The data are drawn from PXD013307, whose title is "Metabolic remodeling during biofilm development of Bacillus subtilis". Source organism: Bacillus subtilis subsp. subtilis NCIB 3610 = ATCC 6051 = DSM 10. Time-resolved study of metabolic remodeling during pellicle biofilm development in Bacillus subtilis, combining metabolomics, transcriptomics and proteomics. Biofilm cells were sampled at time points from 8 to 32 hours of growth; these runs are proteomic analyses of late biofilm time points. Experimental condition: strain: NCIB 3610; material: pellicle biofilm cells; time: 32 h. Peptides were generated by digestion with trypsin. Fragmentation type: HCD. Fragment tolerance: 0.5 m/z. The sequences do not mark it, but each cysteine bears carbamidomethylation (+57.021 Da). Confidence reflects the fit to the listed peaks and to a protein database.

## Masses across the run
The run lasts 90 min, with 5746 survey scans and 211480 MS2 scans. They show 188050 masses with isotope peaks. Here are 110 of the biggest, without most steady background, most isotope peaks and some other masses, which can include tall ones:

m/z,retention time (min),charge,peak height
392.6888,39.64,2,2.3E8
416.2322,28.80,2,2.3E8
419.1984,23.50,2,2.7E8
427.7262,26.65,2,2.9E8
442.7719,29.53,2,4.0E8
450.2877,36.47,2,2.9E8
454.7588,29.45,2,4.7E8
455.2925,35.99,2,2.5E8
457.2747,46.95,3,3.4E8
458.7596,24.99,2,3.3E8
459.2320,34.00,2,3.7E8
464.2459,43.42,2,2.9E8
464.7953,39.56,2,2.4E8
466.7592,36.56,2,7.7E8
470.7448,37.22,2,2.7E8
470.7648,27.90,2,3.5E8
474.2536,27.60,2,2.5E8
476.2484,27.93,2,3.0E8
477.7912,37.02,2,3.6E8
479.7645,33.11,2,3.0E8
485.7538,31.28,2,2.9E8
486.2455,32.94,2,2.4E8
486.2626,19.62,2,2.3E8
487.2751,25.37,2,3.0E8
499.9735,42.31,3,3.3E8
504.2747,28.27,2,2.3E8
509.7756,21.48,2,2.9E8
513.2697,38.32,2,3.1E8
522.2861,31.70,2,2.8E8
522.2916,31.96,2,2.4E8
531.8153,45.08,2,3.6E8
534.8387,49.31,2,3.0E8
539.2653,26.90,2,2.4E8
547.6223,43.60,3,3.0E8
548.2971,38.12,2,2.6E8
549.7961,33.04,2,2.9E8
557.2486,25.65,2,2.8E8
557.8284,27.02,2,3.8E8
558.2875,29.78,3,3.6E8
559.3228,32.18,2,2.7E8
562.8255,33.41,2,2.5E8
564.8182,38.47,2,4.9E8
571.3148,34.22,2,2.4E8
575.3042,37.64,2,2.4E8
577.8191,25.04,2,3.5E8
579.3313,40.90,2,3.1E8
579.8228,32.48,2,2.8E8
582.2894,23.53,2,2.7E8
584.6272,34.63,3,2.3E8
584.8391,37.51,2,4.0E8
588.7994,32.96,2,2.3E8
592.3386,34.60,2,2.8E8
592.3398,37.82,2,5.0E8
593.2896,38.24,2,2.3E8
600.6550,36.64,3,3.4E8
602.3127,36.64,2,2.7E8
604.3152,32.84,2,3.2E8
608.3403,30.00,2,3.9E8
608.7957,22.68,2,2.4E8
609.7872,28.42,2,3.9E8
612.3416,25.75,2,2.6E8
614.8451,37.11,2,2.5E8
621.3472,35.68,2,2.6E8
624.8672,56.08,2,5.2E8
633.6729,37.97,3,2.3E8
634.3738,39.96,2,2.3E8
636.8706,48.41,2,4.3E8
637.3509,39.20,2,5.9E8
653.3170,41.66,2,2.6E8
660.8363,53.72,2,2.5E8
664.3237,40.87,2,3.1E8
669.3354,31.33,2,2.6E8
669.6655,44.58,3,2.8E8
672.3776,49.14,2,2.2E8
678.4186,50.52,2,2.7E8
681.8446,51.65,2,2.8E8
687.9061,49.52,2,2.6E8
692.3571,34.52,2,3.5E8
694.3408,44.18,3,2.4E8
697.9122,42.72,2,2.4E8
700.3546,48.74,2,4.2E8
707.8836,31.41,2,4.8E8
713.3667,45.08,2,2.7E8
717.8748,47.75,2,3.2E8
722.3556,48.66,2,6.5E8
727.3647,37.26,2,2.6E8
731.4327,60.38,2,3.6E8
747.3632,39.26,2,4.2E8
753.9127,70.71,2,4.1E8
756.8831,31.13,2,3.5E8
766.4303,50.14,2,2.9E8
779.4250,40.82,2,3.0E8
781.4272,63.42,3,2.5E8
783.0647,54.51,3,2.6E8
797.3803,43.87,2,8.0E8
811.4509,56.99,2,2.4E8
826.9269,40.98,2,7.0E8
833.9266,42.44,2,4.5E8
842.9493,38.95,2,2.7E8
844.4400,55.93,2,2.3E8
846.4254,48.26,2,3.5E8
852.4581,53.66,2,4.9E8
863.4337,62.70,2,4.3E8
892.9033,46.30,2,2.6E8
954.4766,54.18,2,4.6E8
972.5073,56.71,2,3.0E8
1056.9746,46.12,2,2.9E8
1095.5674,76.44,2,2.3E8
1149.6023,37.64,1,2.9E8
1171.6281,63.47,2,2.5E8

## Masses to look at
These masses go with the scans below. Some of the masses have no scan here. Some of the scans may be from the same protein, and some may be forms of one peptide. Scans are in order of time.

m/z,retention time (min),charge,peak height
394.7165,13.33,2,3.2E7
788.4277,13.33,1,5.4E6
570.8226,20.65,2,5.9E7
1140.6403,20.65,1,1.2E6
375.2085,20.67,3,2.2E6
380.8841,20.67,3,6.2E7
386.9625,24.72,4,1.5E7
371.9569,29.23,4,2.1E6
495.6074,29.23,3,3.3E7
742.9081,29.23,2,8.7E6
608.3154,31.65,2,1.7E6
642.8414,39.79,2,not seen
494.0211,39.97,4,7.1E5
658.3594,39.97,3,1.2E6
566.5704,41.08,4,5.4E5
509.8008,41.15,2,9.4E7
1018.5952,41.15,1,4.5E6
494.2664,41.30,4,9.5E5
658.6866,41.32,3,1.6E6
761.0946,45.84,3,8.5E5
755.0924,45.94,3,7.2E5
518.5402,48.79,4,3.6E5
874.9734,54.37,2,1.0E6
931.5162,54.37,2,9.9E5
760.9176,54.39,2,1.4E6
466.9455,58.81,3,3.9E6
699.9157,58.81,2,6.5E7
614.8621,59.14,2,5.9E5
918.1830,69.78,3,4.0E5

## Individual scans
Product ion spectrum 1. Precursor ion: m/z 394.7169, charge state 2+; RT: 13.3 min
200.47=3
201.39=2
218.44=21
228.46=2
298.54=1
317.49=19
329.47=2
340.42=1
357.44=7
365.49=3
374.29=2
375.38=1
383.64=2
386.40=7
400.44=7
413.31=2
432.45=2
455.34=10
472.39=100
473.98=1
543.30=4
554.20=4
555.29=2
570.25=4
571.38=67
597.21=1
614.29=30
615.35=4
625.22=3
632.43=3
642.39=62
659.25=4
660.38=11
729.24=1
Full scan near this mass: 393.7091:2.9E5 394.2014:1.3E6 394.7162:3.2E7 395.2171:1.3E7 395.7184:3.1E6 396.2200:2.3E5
Leading candidate: RAEDVAK (0.99)
Protein: Small ribosomal subunit protein uS5 (rpsE, P21467)
Fragment matches: 218.44 (y2), 317.49 (y3), 632.43 (y6), 357.44 (b3), 472.39 (b4), 571.38 (b5), 642.39 (b6), 455.34 (b4-NH3)

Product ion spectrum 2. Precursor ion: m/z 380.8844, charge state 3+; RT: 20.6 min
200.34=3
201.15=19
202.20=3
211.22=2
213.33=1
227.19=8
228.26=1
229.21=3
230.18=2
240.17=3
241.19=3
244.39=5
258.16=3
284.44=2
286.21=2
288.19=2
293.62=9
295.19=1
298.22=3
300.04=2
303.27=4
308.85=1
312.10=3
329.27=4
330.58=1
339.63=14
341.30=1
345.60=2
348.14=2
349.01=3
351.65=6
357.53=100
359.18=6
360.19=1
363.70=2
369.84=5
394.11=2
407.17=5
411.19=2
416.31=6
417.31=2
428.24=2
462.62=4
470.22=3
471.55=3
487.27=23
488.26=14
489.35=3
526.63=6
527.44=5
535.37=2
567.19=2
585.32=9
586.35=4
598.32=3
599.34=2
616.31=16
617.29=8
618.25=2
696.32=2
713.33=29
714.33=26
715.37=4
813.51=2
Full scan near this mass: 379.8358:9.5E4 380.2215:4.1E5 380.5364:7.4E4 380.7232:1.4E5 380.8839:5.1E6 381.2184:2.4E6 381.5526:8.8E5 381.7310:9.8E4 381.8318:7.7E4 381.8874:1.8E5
Leading candidate: AQEVPEAIRK (0.99)
Protein: Small ribosomal subunit protein uS5 (rpsE, P21467)
Fragment matches: 303.27 (y2), 416.31 (y3), 487.27 (y4), 616.31 (y5), 713.33 (y6), 535.37 (y9^2), 329.27 (b3), 312.10 (b3-NH3), 357.53 (y6^2 or y9^3), 417.31 (y3 M+1), 617.29 (y5 M+1)

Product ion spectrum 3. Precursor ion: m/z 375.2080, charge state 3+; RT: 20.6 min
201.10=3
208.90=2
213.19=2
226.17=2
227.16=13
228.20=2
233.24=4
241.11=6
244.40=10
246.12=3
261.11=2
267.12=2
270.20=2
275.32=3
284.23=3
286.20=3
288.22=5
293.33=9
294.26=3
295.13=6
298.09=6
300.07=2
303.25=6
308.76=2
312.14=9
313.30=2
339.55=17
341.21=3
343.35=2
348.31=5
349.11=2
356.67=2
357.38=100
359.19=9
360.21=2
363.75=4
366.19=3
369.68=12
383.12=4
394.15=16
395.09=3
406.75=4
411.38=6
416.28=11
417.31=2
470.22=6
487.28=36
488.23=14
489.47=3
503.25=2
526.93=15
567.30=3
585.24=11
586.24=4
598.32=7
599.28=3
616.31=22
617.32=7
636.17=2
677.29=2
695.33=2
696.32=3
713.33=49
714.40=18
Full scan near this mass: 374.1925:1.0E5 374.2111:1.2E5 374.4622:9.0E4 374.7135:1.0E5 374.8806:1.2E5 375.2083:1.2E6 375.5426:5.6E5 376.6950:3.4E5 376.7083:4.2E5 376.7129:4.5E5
Compared with scan 2, this peptide measures about 17.03 Da lighter. The peaks in common include scan 2's y2, y3, y4, y5 and y6. Shifted by that mass, divided by the ion's charge: scan 2's b3 to 312.14, y9^2 to 526.93.
Leading candidate: AQ(-nh3)EVPEAIRK (0.70)
Protein: Small ribosomal subunit protein uS5 (rpsE, P21467), if the peptide is right
Fragment matches: 303.25 (y2), 416.28 (y3), 487.28 (y4), 244.40 (y4^2), 616.31 (y5), 713.33 (y6), 357.38 (y6^2), 406.75 (y7^2), 526.93 (y9^2), 312.14 (b3), 286.20 (y2-NH3), 295.13 (b3-NH3), 394.15 (b4-NH3), 395.09 (b4-NH3 M+1), 417.31 (y3 M+1), 488.23 (y4 M+1), 617.32 (y5 M+1), 714.40 (y6 M+1)

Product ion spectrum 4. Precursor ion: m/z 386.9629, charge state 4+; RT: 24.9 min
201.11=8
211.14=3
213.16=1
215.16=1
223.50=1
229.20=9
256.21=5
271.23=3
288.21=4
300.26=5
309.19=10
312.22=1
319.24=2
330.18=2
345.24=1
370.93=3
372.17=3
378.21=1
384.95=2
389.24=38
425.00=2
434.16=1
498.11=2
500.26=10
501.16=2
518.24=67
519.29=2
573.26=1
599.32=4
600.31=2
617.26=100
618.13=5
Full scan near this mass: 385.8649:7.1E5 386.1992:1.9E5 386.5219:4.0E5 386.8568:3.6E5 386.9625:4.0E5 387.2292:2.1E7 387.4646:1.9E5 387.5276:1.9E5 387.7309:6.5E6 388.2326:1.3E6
Leading candidate: unassigned

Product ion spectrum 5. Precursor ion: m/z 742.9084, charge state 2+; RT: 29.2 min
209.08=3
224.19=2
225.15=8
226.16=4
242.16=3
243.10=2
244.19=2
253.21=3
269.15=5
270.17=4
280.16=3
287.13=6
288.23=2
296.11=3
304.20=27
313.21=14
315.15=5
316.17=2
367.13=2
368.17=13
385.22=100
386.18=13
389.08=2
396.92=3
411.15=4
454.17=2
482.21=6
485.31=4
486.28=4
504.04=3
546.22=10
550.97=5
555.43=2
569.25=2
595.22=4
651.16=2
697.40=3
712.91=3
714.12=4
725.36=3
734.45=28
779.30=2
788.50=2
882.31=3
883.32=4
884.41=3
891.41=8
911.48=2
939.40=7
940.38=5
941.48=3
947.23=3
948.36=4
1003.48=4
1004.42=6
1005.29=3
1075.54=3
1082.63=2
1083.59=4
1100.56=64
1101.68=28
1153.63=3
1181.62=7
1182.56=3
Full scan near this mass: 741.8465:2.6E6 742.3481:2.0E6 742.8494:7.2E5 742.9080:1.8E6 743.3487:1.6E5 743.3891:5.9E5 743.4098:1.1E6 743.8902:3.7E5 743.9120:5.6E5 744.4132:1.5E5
Leading candidate: RIDPSKLELEER (0.99)
Protein: Small ribosomal subunit protein uS5 (rpsE, P21467)
Fragment matches: 304.20 (y2), 546.22 (y4), 788.50 (y6), 1003.48 (y8), 1100.56 (y9), 270.17 (b2), 385.22 (b3), 482.21 (b4), 569.25 (b5), 697.40 (b6), 1181.62 (b10), 287.13 (y2-NH3), 1082.63 (y9-H2O), 1083.59 (y9-NH3), 253.21 (b2-NH3), 367.13 (b3-H2O), 368.17 (b3-NH3), 242.16 (a2), 454.17 (a4), 911.48 (a8), 1153.63 (a10), 386.18 (b3 M+1), 1101.68 (y9 M+1), 1182.56 (b10 M+1)

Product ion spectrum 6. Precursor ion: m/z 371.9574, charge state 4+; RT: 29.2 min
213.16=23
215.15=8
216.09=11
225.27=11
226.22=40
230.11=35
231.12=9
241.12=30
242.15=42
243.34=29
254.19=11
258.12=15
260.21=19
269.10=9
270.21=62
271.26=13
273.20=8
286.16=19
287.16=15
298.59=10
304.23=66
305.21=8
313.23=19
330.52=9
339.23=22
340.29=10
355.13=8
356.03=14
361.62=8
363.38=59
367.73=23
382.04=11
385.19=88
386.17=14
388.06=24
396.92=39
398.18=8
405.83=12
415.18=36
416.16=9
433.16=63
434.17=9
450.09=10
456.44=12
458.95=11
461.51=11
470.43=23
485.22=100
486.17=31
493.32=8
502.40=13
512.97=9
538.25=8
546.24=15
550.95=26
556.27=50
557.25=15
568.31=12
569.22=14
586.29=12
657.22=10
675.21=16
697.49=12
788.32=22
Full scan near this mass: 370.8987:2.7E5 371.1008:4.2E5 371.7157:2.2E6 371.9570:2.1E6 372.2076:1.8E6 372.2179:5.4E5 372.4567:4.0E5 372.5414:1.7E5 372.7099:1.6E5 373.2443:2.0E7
Same neutral mass as scan 5, in a different charge state and at about the same time. Recurring here: that scan's b2, b3, b5, y2, y4 and y6.
Leading candidate: RIDPSKLELEER (0.99)
Protein: Small ribosomal subunit protein uS5 (rpsE, P21467)
Fragment matches: 304.23 (y2), 433.16 (y3), 546.24 (y4), 675.21 (y5), 788.32 (y6), 458.95 (y7^2), 502.40 (y8^2), 550.95 (y9^2), 270.21 (b2), 385.19 (b3), 569.22 (b5), 470.43 (b8^2), 286.16 (y2-H2O), 493.32 (y8-H2O^2), 396.92 (b7-H2O^2), 242.15 (a2), 386.17 (b3 M+1), 434.17 (y3 M+1)

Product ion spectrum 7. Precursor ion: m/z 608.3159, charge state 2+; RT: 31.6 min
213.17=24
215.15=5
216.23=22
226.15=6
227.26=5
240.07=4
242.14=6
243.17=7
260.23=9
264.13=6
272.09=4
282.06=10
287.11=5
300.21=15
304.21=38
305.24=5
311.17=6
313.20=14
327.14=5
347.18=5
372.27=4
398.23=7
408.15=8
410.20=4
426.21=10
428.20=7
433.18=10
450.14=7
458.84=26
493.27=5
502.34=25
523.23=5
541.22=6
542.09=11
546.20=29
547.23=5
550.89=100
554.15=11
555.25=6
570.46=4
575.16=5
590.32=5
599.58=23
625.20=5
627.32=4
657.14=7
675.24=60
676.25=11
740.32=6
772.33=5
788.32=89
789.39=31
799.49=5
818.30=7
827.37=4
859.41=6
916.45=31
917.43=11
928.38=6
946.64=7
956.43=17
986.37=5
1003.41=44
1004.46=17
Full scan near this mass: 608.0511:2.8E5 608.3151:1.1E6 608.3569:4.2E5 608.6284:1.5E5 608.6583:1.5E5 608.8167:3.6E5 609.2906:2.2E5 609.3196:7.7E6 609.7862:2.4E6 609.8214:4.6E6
Against scan 6, the neutral mass is about 269.18 Da lighter. Shared peaks include scan 6's y2, y3, y4, y5, y6, y7^2, y8^2 and y9^2. Shifted by that mass: that scan's b5 to 300.21 (b3 here).
Leading candidate: DPSKLELEER (0.99)
Protein: Small ribosomal subunit protein uS5 (rpsE, P21467)
Fragment matches: 304.21 (y2), 433.18 (y3), 546.20 (y4), 675.24 (y5), 788.32 (y6), 916.45 (y7), 458.84 (y7^2), 1003.41 (y8), 502.34 (y8^2), 550.89 (y9^2), 213.17 (b2), 300.21 (b3), 428.20 (b4), 541.22 (b5), 287.11 (y2-NH3), 986.37 (y8-NH3), 282.06 (b3-H2O), 410.20 (b4-H2O), 523.23 (b5-H2O), 272.09 (a3), 599.58 (prec-H2O^2), 547.23 (y4 M+1), 676.25 (y5 M+1), 789.39 (y6 M+1), 917.43 (y7 M+1), 1004.46 (y8 M+1)

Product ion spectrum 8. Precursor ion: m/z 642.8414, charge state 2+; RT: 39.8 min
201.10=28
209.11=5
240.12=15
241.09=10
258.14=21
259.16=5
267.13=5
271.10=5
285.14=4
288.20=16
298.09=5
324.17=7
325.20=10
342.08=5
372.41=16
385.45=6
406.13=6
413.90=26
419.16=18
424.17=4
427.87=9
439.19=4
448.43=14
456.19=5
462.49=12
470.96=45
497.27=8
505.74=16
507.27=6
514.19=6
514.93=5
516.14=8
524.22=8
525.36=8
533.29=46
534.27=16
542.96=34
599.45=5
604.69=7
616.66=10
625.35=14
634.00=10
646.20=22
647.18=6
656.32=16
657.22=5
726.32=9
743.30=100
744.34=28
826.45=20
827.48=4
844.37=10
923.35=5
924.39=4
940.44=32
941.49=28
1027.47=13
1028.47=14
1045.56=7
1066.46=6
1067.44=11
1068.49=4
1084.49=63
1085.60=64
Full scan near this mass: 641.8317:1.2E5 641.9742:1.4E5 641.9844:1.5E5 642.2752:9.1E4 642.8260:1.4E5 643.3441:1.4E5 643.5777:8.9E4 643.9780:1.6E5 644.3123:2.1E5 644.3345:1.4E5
Leading candidate: SLGSNT(-h2o)PINMIR (0.55) / SLGS(-h2o)NTPINMIR (0.30)
Localization is not certain.
Protein: Small ribosomal subunit protein uS5 (rpsE, P21467)
Fragment matches for the leading candidate: 288.20 (y2), 419.16 (y3), 533.29 (y4), 646.20 (y5), 743.30 (y6), 372.41 (y6^2), 826.45 (y7), 413.90 (y7^2), 940.44 (y8), 470.96 (y8^2), 1027.47 (y9), 1084.49 (y10), 542.96 (y10^2), 599.45 (y11^2), 201.10 (b2), 258.14 (b3), 271.10 (y2-NH3), 516.14 (y4-NH3), 726.32 (y6-NH3), 923.35 (y8-NH3), 1066.46 (y10-H2O), 1067.44 (y10-NH3), 240.12 (b3-H2O), 524.22 (b6-H2O), 634.00 (prec-H2O^2), 534.27 (y4 M+1), 647.18 (y5 M+1), 744.34 (y6 M+1), 827.48 (y7 M+1), 1068.49 (y10-NH3 M+1)

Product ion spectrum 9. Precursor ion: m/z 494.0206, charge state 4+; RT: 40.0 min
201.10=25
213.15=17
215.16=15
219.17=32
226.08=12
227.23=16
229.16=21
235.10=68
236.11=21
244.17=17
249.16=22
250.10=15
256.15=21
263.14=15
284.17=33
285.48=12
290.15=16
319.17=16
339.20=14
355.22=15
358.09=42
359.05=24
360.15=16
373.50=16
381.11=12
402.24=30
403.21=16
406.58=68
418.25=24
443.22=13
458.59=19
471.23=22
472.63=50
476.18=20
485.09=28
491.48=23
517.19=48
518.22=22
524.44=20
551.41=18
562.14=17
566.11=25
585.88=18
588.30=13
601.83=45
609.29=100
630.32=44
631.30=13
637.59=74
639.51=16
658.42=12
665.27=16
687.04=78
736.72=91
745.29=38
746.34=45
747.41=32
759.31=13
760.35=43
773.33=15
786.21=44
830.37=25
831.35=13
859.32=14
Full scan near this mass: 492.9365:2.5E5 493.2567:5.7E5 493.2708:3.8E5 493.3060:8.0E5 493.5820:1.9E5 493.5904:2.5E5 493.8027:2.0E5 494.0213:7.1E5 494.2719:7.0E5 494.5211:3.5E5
Leading candidate: FAALVVVGDKNGHVGFGTGK (0.99)
Protein: Small ribosomal subunit protein uS5 (rpsE, P21467)
Fragment matches: 665.27 (y7), 859.32 (y9), 551.41 (y11^2), 406.58 (y12^3), 637.59 (y13^2), 687.04 (y14^2), 736.72 (y15^2), 786.21 (y16^2), 219.17 (b2), 290.15 (b3), 201.10 (b2-H2O)

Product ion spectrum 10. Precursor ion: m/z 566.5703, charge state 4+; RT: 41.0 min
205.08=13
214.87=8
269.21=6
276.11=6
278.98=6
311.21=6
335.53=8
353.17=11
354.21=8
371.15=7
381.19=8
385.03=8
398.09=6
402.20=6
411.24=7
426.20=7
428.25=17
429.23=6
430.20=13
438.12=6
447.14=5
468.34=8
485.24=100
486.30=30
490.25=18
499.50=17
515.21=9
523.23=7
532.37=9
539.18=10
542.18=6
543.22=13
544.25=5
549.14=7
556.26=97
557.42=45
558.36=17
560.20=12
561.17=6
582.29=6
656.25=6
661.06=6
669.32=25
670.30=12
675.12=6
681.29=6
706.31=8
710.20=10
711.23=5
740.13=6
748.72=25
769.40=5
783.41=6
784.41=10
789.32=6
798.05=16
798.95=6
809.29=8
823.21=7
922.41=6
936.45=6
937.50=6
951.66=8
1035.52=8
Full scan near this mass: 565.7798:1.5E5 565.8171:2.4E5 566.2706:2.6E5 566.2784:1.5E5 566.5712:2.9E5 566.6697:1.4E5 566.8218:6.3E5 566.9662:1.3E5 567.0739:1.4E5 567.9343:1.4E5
Leading candidate: FGAGNILLKPASEGT(-h2o)GVIAGGPVR (0.35) / FGAGNILLKPAS(-h2o)EGTGVIAGGPVR (0.25) / FGAGNILLKPASE(-h2o)GTGVIAGGPVR (0.20)
Localization is not certain.
Protein: Small ribosomal subunit protein uS5 (rpsE, P21467), if the peptide is right
Fragment matches for the leading candidate: 371.15 (y3), 428.25 (y4), 485.24 (y5), 556.26 (y6), 669.32 (y7), 706.31 (y23^3), 205.08 (b2), 276.11 (b3), 447.14 (b5), 560.20 (b6), 748.72 (b16^2), 798.05 (b17^2), 353.17 (y3-H2O), 430.20 (b5-NH3), 542.18 (b6-H2O), 543.22 (b6-NH3), 656.25 (b7-NH3), 769.40 (b8-NH3), 486.30 (y5 M+1), 544.25 (b6-NH3 M+1), 557.42 (y6 M+1), 670.30 (y7 M+1)

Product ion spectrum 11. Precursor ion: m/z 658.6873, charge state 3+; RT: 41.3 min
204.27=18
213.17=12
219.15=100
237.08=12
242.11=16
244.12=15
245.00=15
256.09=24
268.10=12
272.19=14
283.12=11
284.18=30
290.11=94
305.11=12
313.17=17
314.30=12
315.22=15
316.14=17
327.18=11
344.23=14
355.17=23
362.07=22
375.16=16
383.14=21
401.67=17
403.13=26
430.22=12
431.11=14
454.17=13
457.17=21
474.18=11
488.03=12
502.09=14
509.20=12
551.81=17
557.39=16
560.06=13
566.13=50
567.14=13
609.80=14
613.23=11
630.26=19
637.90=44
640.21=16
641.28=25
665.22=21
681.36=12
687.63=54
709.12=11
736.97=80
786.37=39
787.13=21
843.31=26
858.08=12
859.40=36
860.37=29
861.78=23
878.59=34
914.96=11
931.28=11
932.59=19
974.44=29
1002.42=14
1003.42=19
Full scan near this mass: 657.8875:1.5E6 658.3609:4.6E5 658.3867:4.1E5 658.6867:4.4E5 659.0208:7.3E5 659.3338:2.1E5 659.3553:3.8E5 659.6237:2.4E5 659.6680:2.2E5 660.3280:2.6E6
Compared with scan 9, this peptide measures about 0.99 Da heavier. Recurring here: scan 9's b2, b3, y7, y9, y11^2, y13^2, y15^2 and y16^2.
Leading candidate: FAALVVVGDKN(deam)GHVGFGTGK (0.98)
Protein: Small ribosomal subunit protein uS5 (rpsE, P21467)
Fragment matches: 204.27 (y2), 305.11 (y3), 362.07 (y4), 509.20 (y5), 566.13 (y6), 665.22 (y7), 859.40 (y9), 974.44 (y10), 488.03 (y10^2), 551.81 (y11^2), 637.90 (y13^2), 687.63 (y14^2), 736.97 (y15^2), 786.37 (y16^2), 878.59 (y18^2), 219.15 (b2), 290.11 (b3), 403.13 (b4), 567.14 (y6 M+1)

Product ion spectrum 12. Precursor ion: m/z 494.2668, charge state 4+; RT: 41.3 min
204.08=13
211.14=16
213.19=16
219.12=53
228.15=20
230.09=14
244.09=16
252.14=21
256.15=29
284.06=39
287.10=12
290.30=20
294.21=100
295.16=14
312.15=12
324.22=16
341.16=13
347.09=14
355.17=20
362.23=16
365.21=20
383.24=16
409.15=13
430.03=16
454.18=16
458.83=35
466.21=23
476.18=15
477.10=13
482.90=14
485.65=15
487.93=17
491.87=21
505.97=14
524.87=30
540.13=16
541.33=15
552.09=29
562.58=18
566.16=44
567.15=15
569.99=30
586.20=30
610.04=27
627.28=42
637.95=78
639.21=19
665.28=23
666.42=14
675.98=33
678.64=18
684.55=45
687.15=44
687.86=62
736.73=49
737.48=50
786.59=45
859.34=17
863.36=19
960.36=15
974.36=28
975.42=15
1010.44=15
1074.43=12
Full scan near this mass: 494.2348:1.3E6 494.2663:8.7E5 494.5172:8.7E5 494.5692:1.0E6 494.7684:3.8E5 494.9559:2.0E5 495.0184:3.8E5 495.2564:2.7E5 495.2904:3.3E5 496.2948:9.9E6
Same neutral mass as scan 11, in a different charge state and at about the same time. Shared peaks include scan 11's y9, y10, y10^2, y11^2, y13^2, y14^2, y15^2 and y16^2.
Leading candidate: FAALVVVGDKN(deam)GHVGFGTGK (0.95)
Protein: Small ribosomal subunit protein uS5 (rpsE, P21467)
Fragment matches: 204.08 (y2), 362.23 (y4), 566.16 (y6), 665.28 (y7), 859.34 (y9), 974.36 (y10), 487.93 (y10^2), 552.09 (y11^2), 637.95 (y13^2), 687.15 (y14^2), 458.83 (y14^3), 736.73 (y15^2), 786.59 (y16^2), 524.87 (y16^3), 586.20 (y18^3), 219.12 (b2), 287.10 (y3-H2O), 491.87 (b10-H2O^2 or y15^3), 567.15 (y6 M+1), 975.42 (y10 M+1)

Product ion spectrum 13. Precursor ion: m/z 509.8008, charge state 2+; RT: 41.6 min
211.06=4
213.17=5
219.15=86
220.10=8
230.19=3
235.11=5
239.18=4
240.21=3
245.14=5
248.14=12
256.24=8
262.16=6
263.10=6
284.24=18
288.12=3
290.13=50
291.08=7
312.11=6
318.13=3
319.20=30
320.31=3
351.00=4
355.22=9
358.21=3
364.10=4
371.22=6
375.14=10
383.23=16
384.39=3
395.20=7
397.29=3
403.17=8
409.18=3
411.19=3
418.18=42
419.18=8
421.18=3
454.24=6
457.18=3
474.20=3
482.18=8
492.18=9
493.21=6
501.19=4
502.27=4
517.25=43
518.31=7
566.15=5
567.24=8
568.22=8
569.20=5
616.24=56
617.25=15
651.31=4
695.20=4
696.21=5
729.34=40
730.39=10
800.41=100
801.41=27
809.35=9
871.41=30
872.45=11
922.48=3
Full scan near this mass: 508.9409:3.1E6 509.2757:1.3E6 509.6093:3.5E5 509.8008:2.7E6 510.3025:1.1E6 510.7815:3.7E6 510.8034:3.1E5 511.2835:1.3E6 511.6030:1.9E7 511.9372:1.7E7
Compared with scan 11, this peptide measures about 955.45 Da lighter. The peaks in common include that scan's b2, b3 and b4.
Leading candidate: FAALVVVGDK (0.99)
Protein: Small ribosomal subunit protein uS5 (rpsE, P21467)
Fragment matches: 319.20 (y3), 418.18 (y4), 517.25 (y5), 616.24 (y6), 729.34 (y7), 800.41 (y8), 871.41 (y9), 219.15 (b2), 290.13 (b3), 403.17 (b4), 502.27 (b5), 872.45 (b9), 245.14 (y2-NH3), 375.14 (a4), 419.18 (y4 M+1), 518.31 (y5 M+1), 617.25 (y6 M+1), 730.39 (y7 M+1), 801.41 (y8 M+1)

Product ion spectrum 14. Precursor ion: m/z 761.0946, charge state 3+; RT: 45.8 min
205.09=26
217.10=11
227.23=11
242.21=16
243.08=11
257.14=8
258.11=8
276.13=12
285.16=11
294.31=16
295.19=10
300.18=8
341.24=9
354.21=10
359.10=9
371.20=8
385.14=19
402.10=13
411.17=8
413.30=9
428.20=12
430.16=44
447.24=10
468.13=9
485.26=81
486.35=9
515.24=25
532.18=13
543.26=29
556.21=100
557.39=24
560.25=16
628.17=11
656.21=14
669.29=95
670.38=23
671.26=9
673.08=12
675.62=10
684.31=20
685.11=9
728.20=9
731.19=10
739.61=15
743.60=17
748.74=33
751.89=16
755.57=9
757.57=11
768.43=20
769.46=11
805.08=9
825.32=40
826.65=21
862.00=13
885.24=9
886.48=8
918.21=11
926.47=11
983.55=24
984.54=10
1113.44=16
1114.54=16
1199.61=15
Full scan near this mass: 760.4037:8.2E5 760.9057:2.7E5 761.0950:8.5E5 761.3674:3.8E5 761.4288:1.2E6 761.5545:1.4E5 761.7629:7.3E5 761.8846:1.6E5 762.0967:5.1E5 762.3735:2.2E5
Leading candidate: FGAGNILLKPASEGTGVIAGGPVR (0.99)
Protein: Small ribosomal subunit protein uS5 (rpsE, P21467)
Fragment matches: 371.20 (y3), 428.20 (y4), 485.26 (y5), 556.21 (y6), 669.29 (y7), 768.43 (y8), 825.32 (y9), 413.30 (y9^2), 926.47 (y10), 983.55 (y11), 1199.61 (y13), 684.31 (y15^2), 748.74 (y16^2), 805.08 (y17^2), 918.21 (y19^2), 205.09 (b2), 276.13 (b3), 447.24 (b5), 560.25 (b6), 757.57 (b16^2), 257.14 (y2-NH3), 354.21 (y3-NH3), 411.17 (y4-NH3), 430.16 (b5-NH3), 543.26 (b6-NH3), 486.35 (y5 M+1), 557.39 (y6 M+1), 670.38 (y7 M+1), 769.46 (y8 M+1), 984.54 (y11 M+1)

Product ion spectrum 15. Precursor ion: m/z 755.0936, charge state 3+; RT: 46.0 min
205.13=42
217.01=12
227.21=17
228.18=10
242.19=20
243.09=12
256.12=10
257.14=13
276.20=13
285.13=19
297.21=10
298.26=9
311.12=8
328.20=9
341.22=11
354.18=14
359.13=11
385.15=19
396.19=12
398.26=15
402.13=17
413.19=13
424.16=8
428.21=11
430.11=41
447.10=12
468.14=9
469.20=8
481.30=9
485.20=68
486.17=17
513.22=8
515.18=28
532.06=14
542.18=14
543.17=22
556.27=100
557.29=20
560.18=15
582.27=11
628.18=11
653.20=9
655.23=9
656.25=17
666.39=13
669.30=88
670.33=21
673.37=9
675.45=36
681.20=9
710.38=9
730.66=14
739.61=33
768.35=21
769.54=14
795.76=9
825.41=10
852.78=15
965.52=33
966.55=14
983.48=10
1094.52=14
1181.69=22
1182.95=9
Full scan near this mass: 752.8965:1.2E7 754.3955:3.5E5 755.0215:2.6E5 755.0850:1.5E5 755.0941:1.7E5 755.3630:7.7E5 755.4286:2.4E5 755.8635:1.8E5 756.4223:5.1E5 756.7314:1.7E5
Leading candidate: FGAGNILLKPASEGT(-h2o)GVIAGGPVR (0.40) / FGAGNILLKPASE(-h2o)GTGVIAGGPVR (0.25) / FGAGNILLKPAS(-h2o)EGTGVIAGGPVR (0.20)
Localization is not certain.
Protein: Small ribosomal subunit protein uS5 (rpsE, P21467)
Fragment matches for the leading candidate: 428.21 (y4), 485.20 (y5), 556.27 (y6), 669.30 (y7), 825.41 (y9), 413.19 (y9^2), 965.52 (y11), 1094.52 (y12), 1181.69 (y13), 675.45 (y15^2), 739.61 (y16^2), 852.78 (y18^2), 205.13 (b2), 276.20 (b3), 447.10 (b5), 560.18 (b6), 673.37 (b7), 256.12 (y2-H2O), 257.14 (y2-NH3), 354.18 (y3-NH3), 430.11 (b5-NH3), 542.18 (b6-H2O), 543.17 (b6-NH3), 656.25 (b7-NH3), 768.35 (y8 or b8-H2O), 486.17 (y5 M+1), 557.29 (y6 M+1), 670.33 (y7 M+1), 966.55 (y11 M+1)

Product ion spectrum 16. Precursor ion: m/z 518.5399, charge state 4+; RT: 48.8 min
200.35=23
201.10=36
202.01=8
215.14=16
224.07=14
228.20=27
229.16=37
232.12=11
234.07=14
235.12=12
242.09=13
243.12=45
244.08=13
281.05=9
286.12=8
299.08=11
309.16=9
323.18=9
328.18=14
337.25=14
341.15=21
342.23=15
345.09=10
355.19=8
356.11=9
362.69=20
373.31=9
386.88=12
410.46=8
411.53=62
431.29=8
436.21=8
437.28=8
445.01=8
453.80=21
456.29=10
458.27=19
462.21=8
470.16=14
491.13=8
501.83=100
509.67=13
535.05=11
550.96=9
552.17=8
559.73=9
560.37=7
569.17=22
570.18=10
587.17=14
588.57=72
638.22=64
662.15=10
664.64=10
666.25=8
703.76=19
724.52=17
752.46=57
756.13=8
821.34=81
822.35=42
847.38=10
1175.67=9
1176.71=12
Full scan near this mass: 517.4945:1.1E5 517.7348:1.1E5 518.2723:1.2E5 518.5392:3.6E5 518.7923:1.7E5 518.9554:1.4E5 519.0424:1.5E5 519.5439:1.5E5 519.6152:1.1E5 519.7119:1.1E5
Leading candidate: NLIEVPMVGTT(-h2o)IPHEIIGR (0.60) / NLIEVPMVGT(-h2o)TIPHEIIGR (0.25)
Localization is not certain.
Protein: Small ribosomal subunit protein uS5 (rpsE, P21467)
Fragment matches for the leading candidate: 232.12 (y2), 345.09 (y3), 458.27 (y4), 587.17 (y5), 724.52 (y6), 362.69 (y6^2), 821.34 (y7), 411.53 (y7^2), 509.67 (y9^2), 559.73 (y10^2), 1175.67 (y11), 588.57 (y11^2), 638.22 (y12^2), 703.76 (y13^2), 501.83 (y14^3), 228.20 (b2), 341.15 (b3), 470.16 (b4), 666.25 (b6), 328.18 (y3-NH3), 323.18 (b3-H2O), 822.35 (y7 M+1)

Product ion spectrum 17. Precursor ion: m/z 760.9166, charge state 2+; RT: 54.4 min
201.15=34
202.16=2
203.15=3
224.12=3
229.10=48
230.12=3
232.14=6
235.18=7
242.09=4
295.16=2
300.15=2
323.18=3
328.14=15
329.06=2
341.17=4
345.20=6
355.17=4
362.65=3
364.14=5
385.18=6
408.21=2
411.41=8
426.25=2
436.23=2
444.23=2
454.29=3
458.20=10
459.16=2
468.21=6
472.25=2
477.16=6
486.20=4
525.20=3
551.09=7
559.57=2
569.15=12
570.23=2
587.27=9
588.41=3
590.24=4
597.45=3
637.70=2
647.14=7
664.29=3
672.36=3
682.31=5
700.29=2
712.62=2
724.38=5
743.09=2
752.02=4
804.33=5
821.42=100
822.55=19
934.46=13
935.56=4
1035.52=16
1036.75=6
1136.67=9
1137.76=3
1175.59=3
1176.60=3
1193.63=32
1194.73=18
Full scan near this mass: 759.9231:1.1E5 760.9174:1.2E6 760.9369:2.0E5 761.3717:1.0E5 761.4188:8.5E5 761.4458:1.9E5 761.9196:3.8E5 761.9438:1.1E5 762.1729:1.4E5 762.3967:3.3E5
Leading candidate: PMVGTTIPHEIIGR (0.99)
Protein: Small ribosomal subunit protein uS5 (rpsE, P21467)
Fragment matches: 232.14 (y2), 345.20 (y3), 724.38 (y6), 821.42 (y7), 1035.52 (y9), 1136.67 (y10), 1193.63 (y11), 597.45 (y11^2), 229.10 (b2), 328.14 (b3), 385.18 (b4), 486.20 (b5), 700.29 (b7), 804.33 (y7-NH3), 1175.59 (y11-H2O), 468.21 (b5-H2O), 682.31 (b7-H2O), 201.15 (a2), 300.15 (a3), 672.36 (a7), 458.20 (y4 or a5), 569.15 (y10^2 or b6-H2O), 587.27 (b6 or y5), 934.46 (b9 or y8), 752.02 (prec-H2O^2), 822.55 (y7 M+1), 1137.76 (y10 M+1), 1194.73 (y11 M+1)

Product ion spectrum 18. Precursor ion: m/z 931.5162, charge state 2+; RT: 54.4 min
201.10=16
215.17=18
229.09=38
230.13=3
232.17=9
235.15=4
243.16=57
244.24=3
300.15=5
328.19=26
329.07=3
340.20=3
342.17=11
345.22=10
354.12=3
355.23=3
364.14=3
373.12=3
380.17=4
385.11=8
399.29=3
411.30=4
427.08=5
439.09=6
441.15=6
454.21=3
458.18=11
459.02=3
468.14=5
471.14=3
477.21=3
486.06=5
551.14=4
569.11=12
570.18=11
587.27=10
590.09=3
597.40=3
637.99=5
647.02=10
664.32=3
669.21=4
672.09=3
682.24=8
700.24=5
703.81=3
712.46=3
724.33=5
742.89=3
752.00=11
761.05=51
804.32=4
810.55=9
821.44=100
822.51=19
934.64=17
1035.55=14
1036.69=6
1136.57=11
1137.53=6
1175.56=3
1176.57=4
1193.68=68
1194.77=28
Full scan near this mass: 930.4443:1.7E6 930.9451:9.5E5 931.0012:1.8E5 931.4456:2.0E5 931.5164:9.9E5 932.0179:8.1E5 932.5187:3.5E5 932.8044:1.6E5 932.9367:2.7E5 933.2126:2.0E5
Against scan 17, the neutral mass is about 341.20 Da heavier. The two peak together, so the shorter may have broken off the longer in the ion source. The peaks in common include scan 17's y2, y3, y6, y7, y9, y10, y11 and y11^2. Shifted by that mass: scan 17's b3 to 669.21 (b6 here).
Leading candidate: IEVPMVGTTIPHEIIGR (0.99)
Protein: Small ribosomal subunit protein uS5 (rpsE, P21467)
Fragment matches: 232.17 (y2), 345.22 (y3), 458.18 (y4), 587.27 (y5), 724.33 (y6), 821.44 (y7), 934.64 (y8), 1035.55 (y9), 1136.57 (y10), 569.11 (y10^2), 1193.68 (y11), 597.40 (y11^2), 647.02 (y12^2), 712.46 (y13^2), 761.05 (y14^2), 810.55 (y15^2), 243.16 (b2), 342.17 (b3), 439.09 (b4), 669.21 (b6), 328.19 (y3-NH3), 804.32 (y7-NH3), 1175.56 (y11-H2O), 1176.57 (y11-NH3), 752.00 (y14-H2O^2), 411.30 (a4), 215.17 (a2 or y2-NH3), 459.02 (y4 M+1), 822.51 (y7 M+1), 1036.69 (y9 M+1), 1137.53 (y10 M+1), 1194.77 (y11 M+1)

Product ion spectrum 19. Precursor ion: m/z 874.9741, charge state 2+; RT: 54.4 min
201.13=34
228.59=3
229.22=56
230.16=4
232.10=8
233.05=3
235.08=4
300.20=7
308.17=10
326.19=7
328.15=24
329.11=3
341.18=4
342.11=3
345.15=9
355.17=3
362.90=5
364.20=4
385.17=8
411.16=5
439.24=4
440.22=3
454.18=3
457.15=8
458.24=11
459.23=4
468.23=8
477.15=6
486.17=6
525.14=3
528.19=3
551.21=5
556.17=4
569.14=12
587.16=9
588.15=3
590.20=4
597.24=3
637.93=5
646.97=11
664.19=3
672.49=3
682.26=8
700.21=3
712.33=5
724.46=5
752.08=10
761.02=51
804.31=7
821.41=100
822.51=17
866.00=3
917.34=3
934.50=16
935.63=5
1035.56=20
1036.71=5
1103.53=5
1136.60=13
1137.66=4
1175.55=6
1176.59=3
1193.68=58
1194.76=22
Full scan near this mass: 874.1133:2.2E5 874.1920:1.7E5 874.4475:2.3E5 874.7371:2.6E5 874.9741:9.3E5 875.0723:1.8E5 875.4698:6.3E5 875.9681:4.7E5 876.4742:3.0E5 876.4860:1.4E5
Against scan 18, this peptide measures about 113.08 Da lighter. The two peak together, so the shorter may have broken off the longer in the ion source. The peaks in common include that scan's y8, y9, y10, y11, y11^2, y12^2, y13^2 and y14^2. Shifted by that mass: scan 18's b3 to 229.22 (b2 here), b4 to 326.19 (b3 here), b6 to 556.17 (b5 here).
Leading candidate: EVPMVGTTIPHEIIGR (0.99)
Protein: Small ribosomal subunit protein uS5 (rpsE, P21467)
Fragment matches: 232.10 (y2), 345.15 (y3), 458.24 (y4), 587.16 (y5), 724.46 (y6), 821.41 (y7), 934.50 (y8), 468.23 (y8^2), 1035.56 (y9), 1136.60 (y10), 1193.68 (y11), 597.24 (y11^2), 646.97 (y12^2), 712.33 (y13^2), 761.02 (y14^2), 229.22 (b2), 326.19 (b3), 457.15 (b4), 556.17 (b5), 328.15 (y3-NH3), 804.31 (y7-NH3), 1175.55 (y11-H2O), 752.08 (y14-H2O^2), 308.17 (b3-H2O), 439.24 (b4-H2O), 201.13 (a2), 528.19 (a5), 866.00 (prec-H2O^2), 459.23 (y4 M+1), 588.15 (y5 M+1), 822.51 (y7 M+1), 935.63 (y8 M+1), 1036.71 (y9 M+1), 1137.66 (y10 M+1), 1194.76 (y11 M+1)

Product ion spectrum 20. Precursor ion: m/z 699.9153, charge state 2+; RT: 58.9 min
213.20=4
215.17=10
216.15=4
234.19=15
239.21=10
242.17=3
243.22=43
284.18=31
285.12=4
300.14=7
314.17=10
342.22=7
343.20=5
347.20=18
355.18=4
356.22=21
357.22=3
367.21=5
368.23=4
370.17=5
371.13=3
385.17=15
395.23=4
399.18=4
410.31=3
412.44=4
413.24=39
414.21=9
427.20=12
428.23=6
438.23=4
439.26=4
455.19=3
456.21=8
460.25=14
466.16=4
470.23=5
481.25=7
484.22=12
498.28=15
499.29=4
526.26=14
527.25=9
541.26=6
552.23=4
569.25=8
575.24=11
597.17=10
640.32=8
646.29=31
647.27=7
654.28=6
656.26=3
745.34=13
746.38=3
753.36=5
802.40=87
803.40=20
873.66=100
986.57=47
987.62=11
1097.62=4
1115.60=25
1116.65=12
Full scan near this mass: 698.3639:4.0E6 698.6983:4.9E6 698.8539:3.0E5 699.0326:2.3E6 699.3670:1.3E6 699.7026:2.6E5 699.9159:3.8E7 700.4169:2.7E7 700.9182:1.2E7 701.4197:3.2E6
Leading candidate: AVLELAGVADILSK (0.99)
Protein: Small ribosomal subunit protein uS5 (rpsE, P21467)
Fragment matches: 234.19 (y2), 347.20 (y3), 460.25 (y4), 575.24 (y5), 646.29 (y6), 745.34 (y7), 802.40 (y8), 873.66 (y9), 986.57 (y10), 1115.60 (y11), 284.18 (b3), 413.24 (b4), 526.26 (b5), 597.17 (b6), 654.28 (b7), 753.36 (b8), 1097.62 (y11-H2O), 395.23 (b4-H2O), 385.17 (a4), 498.28 (a5), 569.25 (a6), 414.21 (b4 M+1), 647.27 (y6 M+1), 746.38 (y7 M+1), 803.40 (y8 M+1), 987.62 (y10 M+1), 1116.65 (y11 M+1)

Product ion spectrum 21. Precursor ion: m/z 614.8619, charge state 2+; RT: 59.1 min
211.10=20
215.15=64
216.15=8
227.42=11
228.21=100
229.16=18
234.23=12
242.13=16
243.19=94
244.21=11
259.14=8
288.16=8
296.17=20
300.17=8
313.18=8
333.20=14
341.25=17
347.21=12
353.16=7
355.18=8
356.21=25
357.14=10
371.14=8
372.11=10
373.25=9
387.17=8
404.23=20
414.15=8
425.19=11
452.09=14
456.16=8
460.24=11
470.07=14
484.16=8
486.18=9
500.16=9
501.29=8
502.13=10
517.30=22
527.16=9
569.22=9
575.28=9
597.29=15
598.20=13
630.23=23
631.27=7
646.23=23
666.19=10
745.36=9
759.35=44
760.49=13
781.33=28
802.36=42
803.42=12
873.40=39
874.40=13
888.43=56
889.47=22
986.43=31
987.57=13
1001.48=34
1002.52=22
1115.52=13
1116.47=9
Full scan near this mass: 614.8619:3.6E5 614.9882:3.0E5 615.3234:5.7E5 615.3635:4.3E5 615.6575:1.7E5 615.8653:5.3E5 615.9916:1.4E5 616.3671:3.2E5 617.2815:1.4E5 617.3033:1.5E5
Against scan 20, this peptide measures about 170.11 Da lighter. Recurring here: scan 20's y4, y5, y6, y7, y8, y9, y10 and y11. Shifted by that mass: that scan's b4 to 243.19 (b2 here), b5 to 356.21 (b3 here), b7 to 484.16 (b5 here).
Leading candidate: LELAGVADILSK (0.99)
Protein: Small ribosomal subunit protein uS5 (rpsE, P21467)
Fragment matches: 234.23 (y2), 347.21 (y3), 460.24 (y4), 575.28 (y5), 646.23 (y6), 745.36 (y7), 802.36 (y8), 873.40 (y9), 986.43 (y10), 1115.52 (y11), 243.19 (b2), 356.21 (b3), 484.16 (b5), 215.15 (a2), 456.16 (a5), 803.42 (y8 M+1), 874.40 (y9 M+1), 987.57 (y10 M+1), 1116.47 (y11 M+1)

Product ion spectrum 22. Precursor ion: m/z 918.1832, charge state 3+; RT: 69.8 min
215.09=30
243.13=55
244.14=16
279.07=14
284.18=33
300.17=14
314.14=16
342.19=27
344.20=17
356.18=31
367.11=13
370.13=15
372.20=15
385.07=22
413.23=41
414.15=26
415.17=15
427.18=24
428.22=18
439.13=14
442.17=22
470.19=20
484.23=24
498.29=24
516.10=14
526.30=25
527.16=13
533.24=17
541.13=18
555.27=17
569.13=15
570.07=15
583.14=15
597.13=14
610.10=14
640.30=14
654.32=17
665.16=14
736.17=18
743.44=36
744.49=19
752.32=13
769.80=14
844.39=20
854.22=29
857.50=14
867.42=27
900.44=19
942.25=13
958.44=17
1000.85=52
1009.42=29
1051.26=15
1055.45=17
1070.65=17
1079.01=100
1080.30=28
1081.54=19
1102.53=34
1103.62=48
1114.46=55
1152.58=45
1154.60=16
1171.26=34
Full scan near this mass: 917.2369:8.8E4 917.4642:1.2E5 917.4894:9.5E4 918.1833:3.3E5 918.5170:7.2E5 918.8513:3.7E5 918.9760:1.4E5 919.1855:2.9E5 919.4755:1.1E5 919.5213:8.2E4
Leading candidate: AVLELAGVADILSK(but)SLGSNTPINMIR (0.35)
Protein: Small ribosomal subunit protein uS5 (rpsE, P21467), if the peptide is right
Fragment matches: 533.24 (y4), 743.44 (y6), 372.20 (y6^2), 844.39 (y7), 958.44 (y8), 1102.53 (y10), 1000.85 (y18^2), 1079.01 (y20^2), 1114.46 (y21^2), 284.18 (b3), 413.23 (b4), 526.30 (b5), 654.32 (b7), 498.29 (a5), 744.49 (y6 M+1)

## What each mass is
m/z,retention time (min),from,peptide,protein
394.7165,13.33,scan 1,RAEDVAK,rpsE
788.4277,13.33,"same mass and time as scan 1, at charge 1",RAEDVAK,rpsE
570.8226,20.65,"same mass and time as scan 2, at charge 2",AQEVPEAIRK,rpsE
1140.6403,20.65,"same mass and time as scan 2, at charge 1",AQEVPEAIRK,rpsE
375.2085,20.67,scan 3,AQ(-nh3)EVPEAIRK (uncertain),"rpsE, if the peptide is right"
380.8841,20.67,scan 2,AQEVPEAIRK,rpsE
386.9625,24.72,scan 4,unassigned,-
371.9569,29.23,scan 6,RIDPSKLELEER,rpsE
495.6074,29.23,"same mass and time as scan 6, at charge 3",RIDPSKLELEER,rpsE
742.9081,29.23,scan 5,RIDPSKLELEER,rpsE
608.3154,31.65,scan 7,DPSKLELEER,rpsE
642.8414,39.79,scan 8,SLGSNT(-h2o)PINMIR (site uncertain),rpsE
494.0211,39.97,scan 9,FAALVVVGDKNGHVGFGTGK,rpsE
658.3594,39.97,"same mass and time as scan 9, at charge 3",FAALVVVGDKNGHVGFGTGK,rpsE
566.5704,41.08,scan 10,FGAGNILLKPASEGT(-h2o)GVIAGGPVR (only a guess),"rpsE, if the peptide is right"
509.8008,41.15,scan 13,FAALVVVGDK,rpsE
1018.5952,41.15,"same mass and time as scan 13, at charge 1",FAALVVVGDK,rpsE
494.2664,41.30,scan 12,FAALVVVGDKN(deam)GHVGFGTGK,rpsE
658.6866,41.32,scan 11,FAALVVVGDKN(deam)GHVGFGTGK,rpsE
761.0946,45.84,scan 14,FGAGNILLKPASEGTGVIAGGPVR,rpsE
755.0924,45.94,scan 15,FGAGNILLKPASEGT(-h2o)GVIAGGPVR (site uncertain),rpsE
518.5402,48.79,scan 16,NLIEVPMVGTT(-h2o)IPHEIIGR (site uncertain),rpsE
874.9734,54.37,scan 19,EVPMVGTTIPHEIIGR,rpsE
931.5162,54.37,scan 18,IEVPMVGTTIPHEIIGR,rpsE
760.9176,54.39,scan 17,PMVGTTIPHEIIGR,rpsE
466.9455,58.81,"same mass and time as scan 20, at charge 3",AVLELAGVADILSK,rpsE
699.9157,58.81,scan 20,AVLELAGVADILSK,rpsE
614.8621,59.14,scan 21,LELAGVADILSK,rpsE
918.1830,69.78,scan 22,AVLELAGVADILSK(but)SLGSNTPINMIR (only a guess),"rpsE, if the peptide is right"

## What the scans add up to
- Scans 1, 2, 5, 6, 7, 8, 9, 11, 12, 13, 14, 15, 16, 17, 18, 19, 20 and 21: 14 peptides of Small ribosomal subunit protein uS5 (rpsE, P21467). These scans cover residues 3-14, 33-62, 70-138 and 149-155 of its 166 residues. Scans 3, 10 and 22 may belong here too.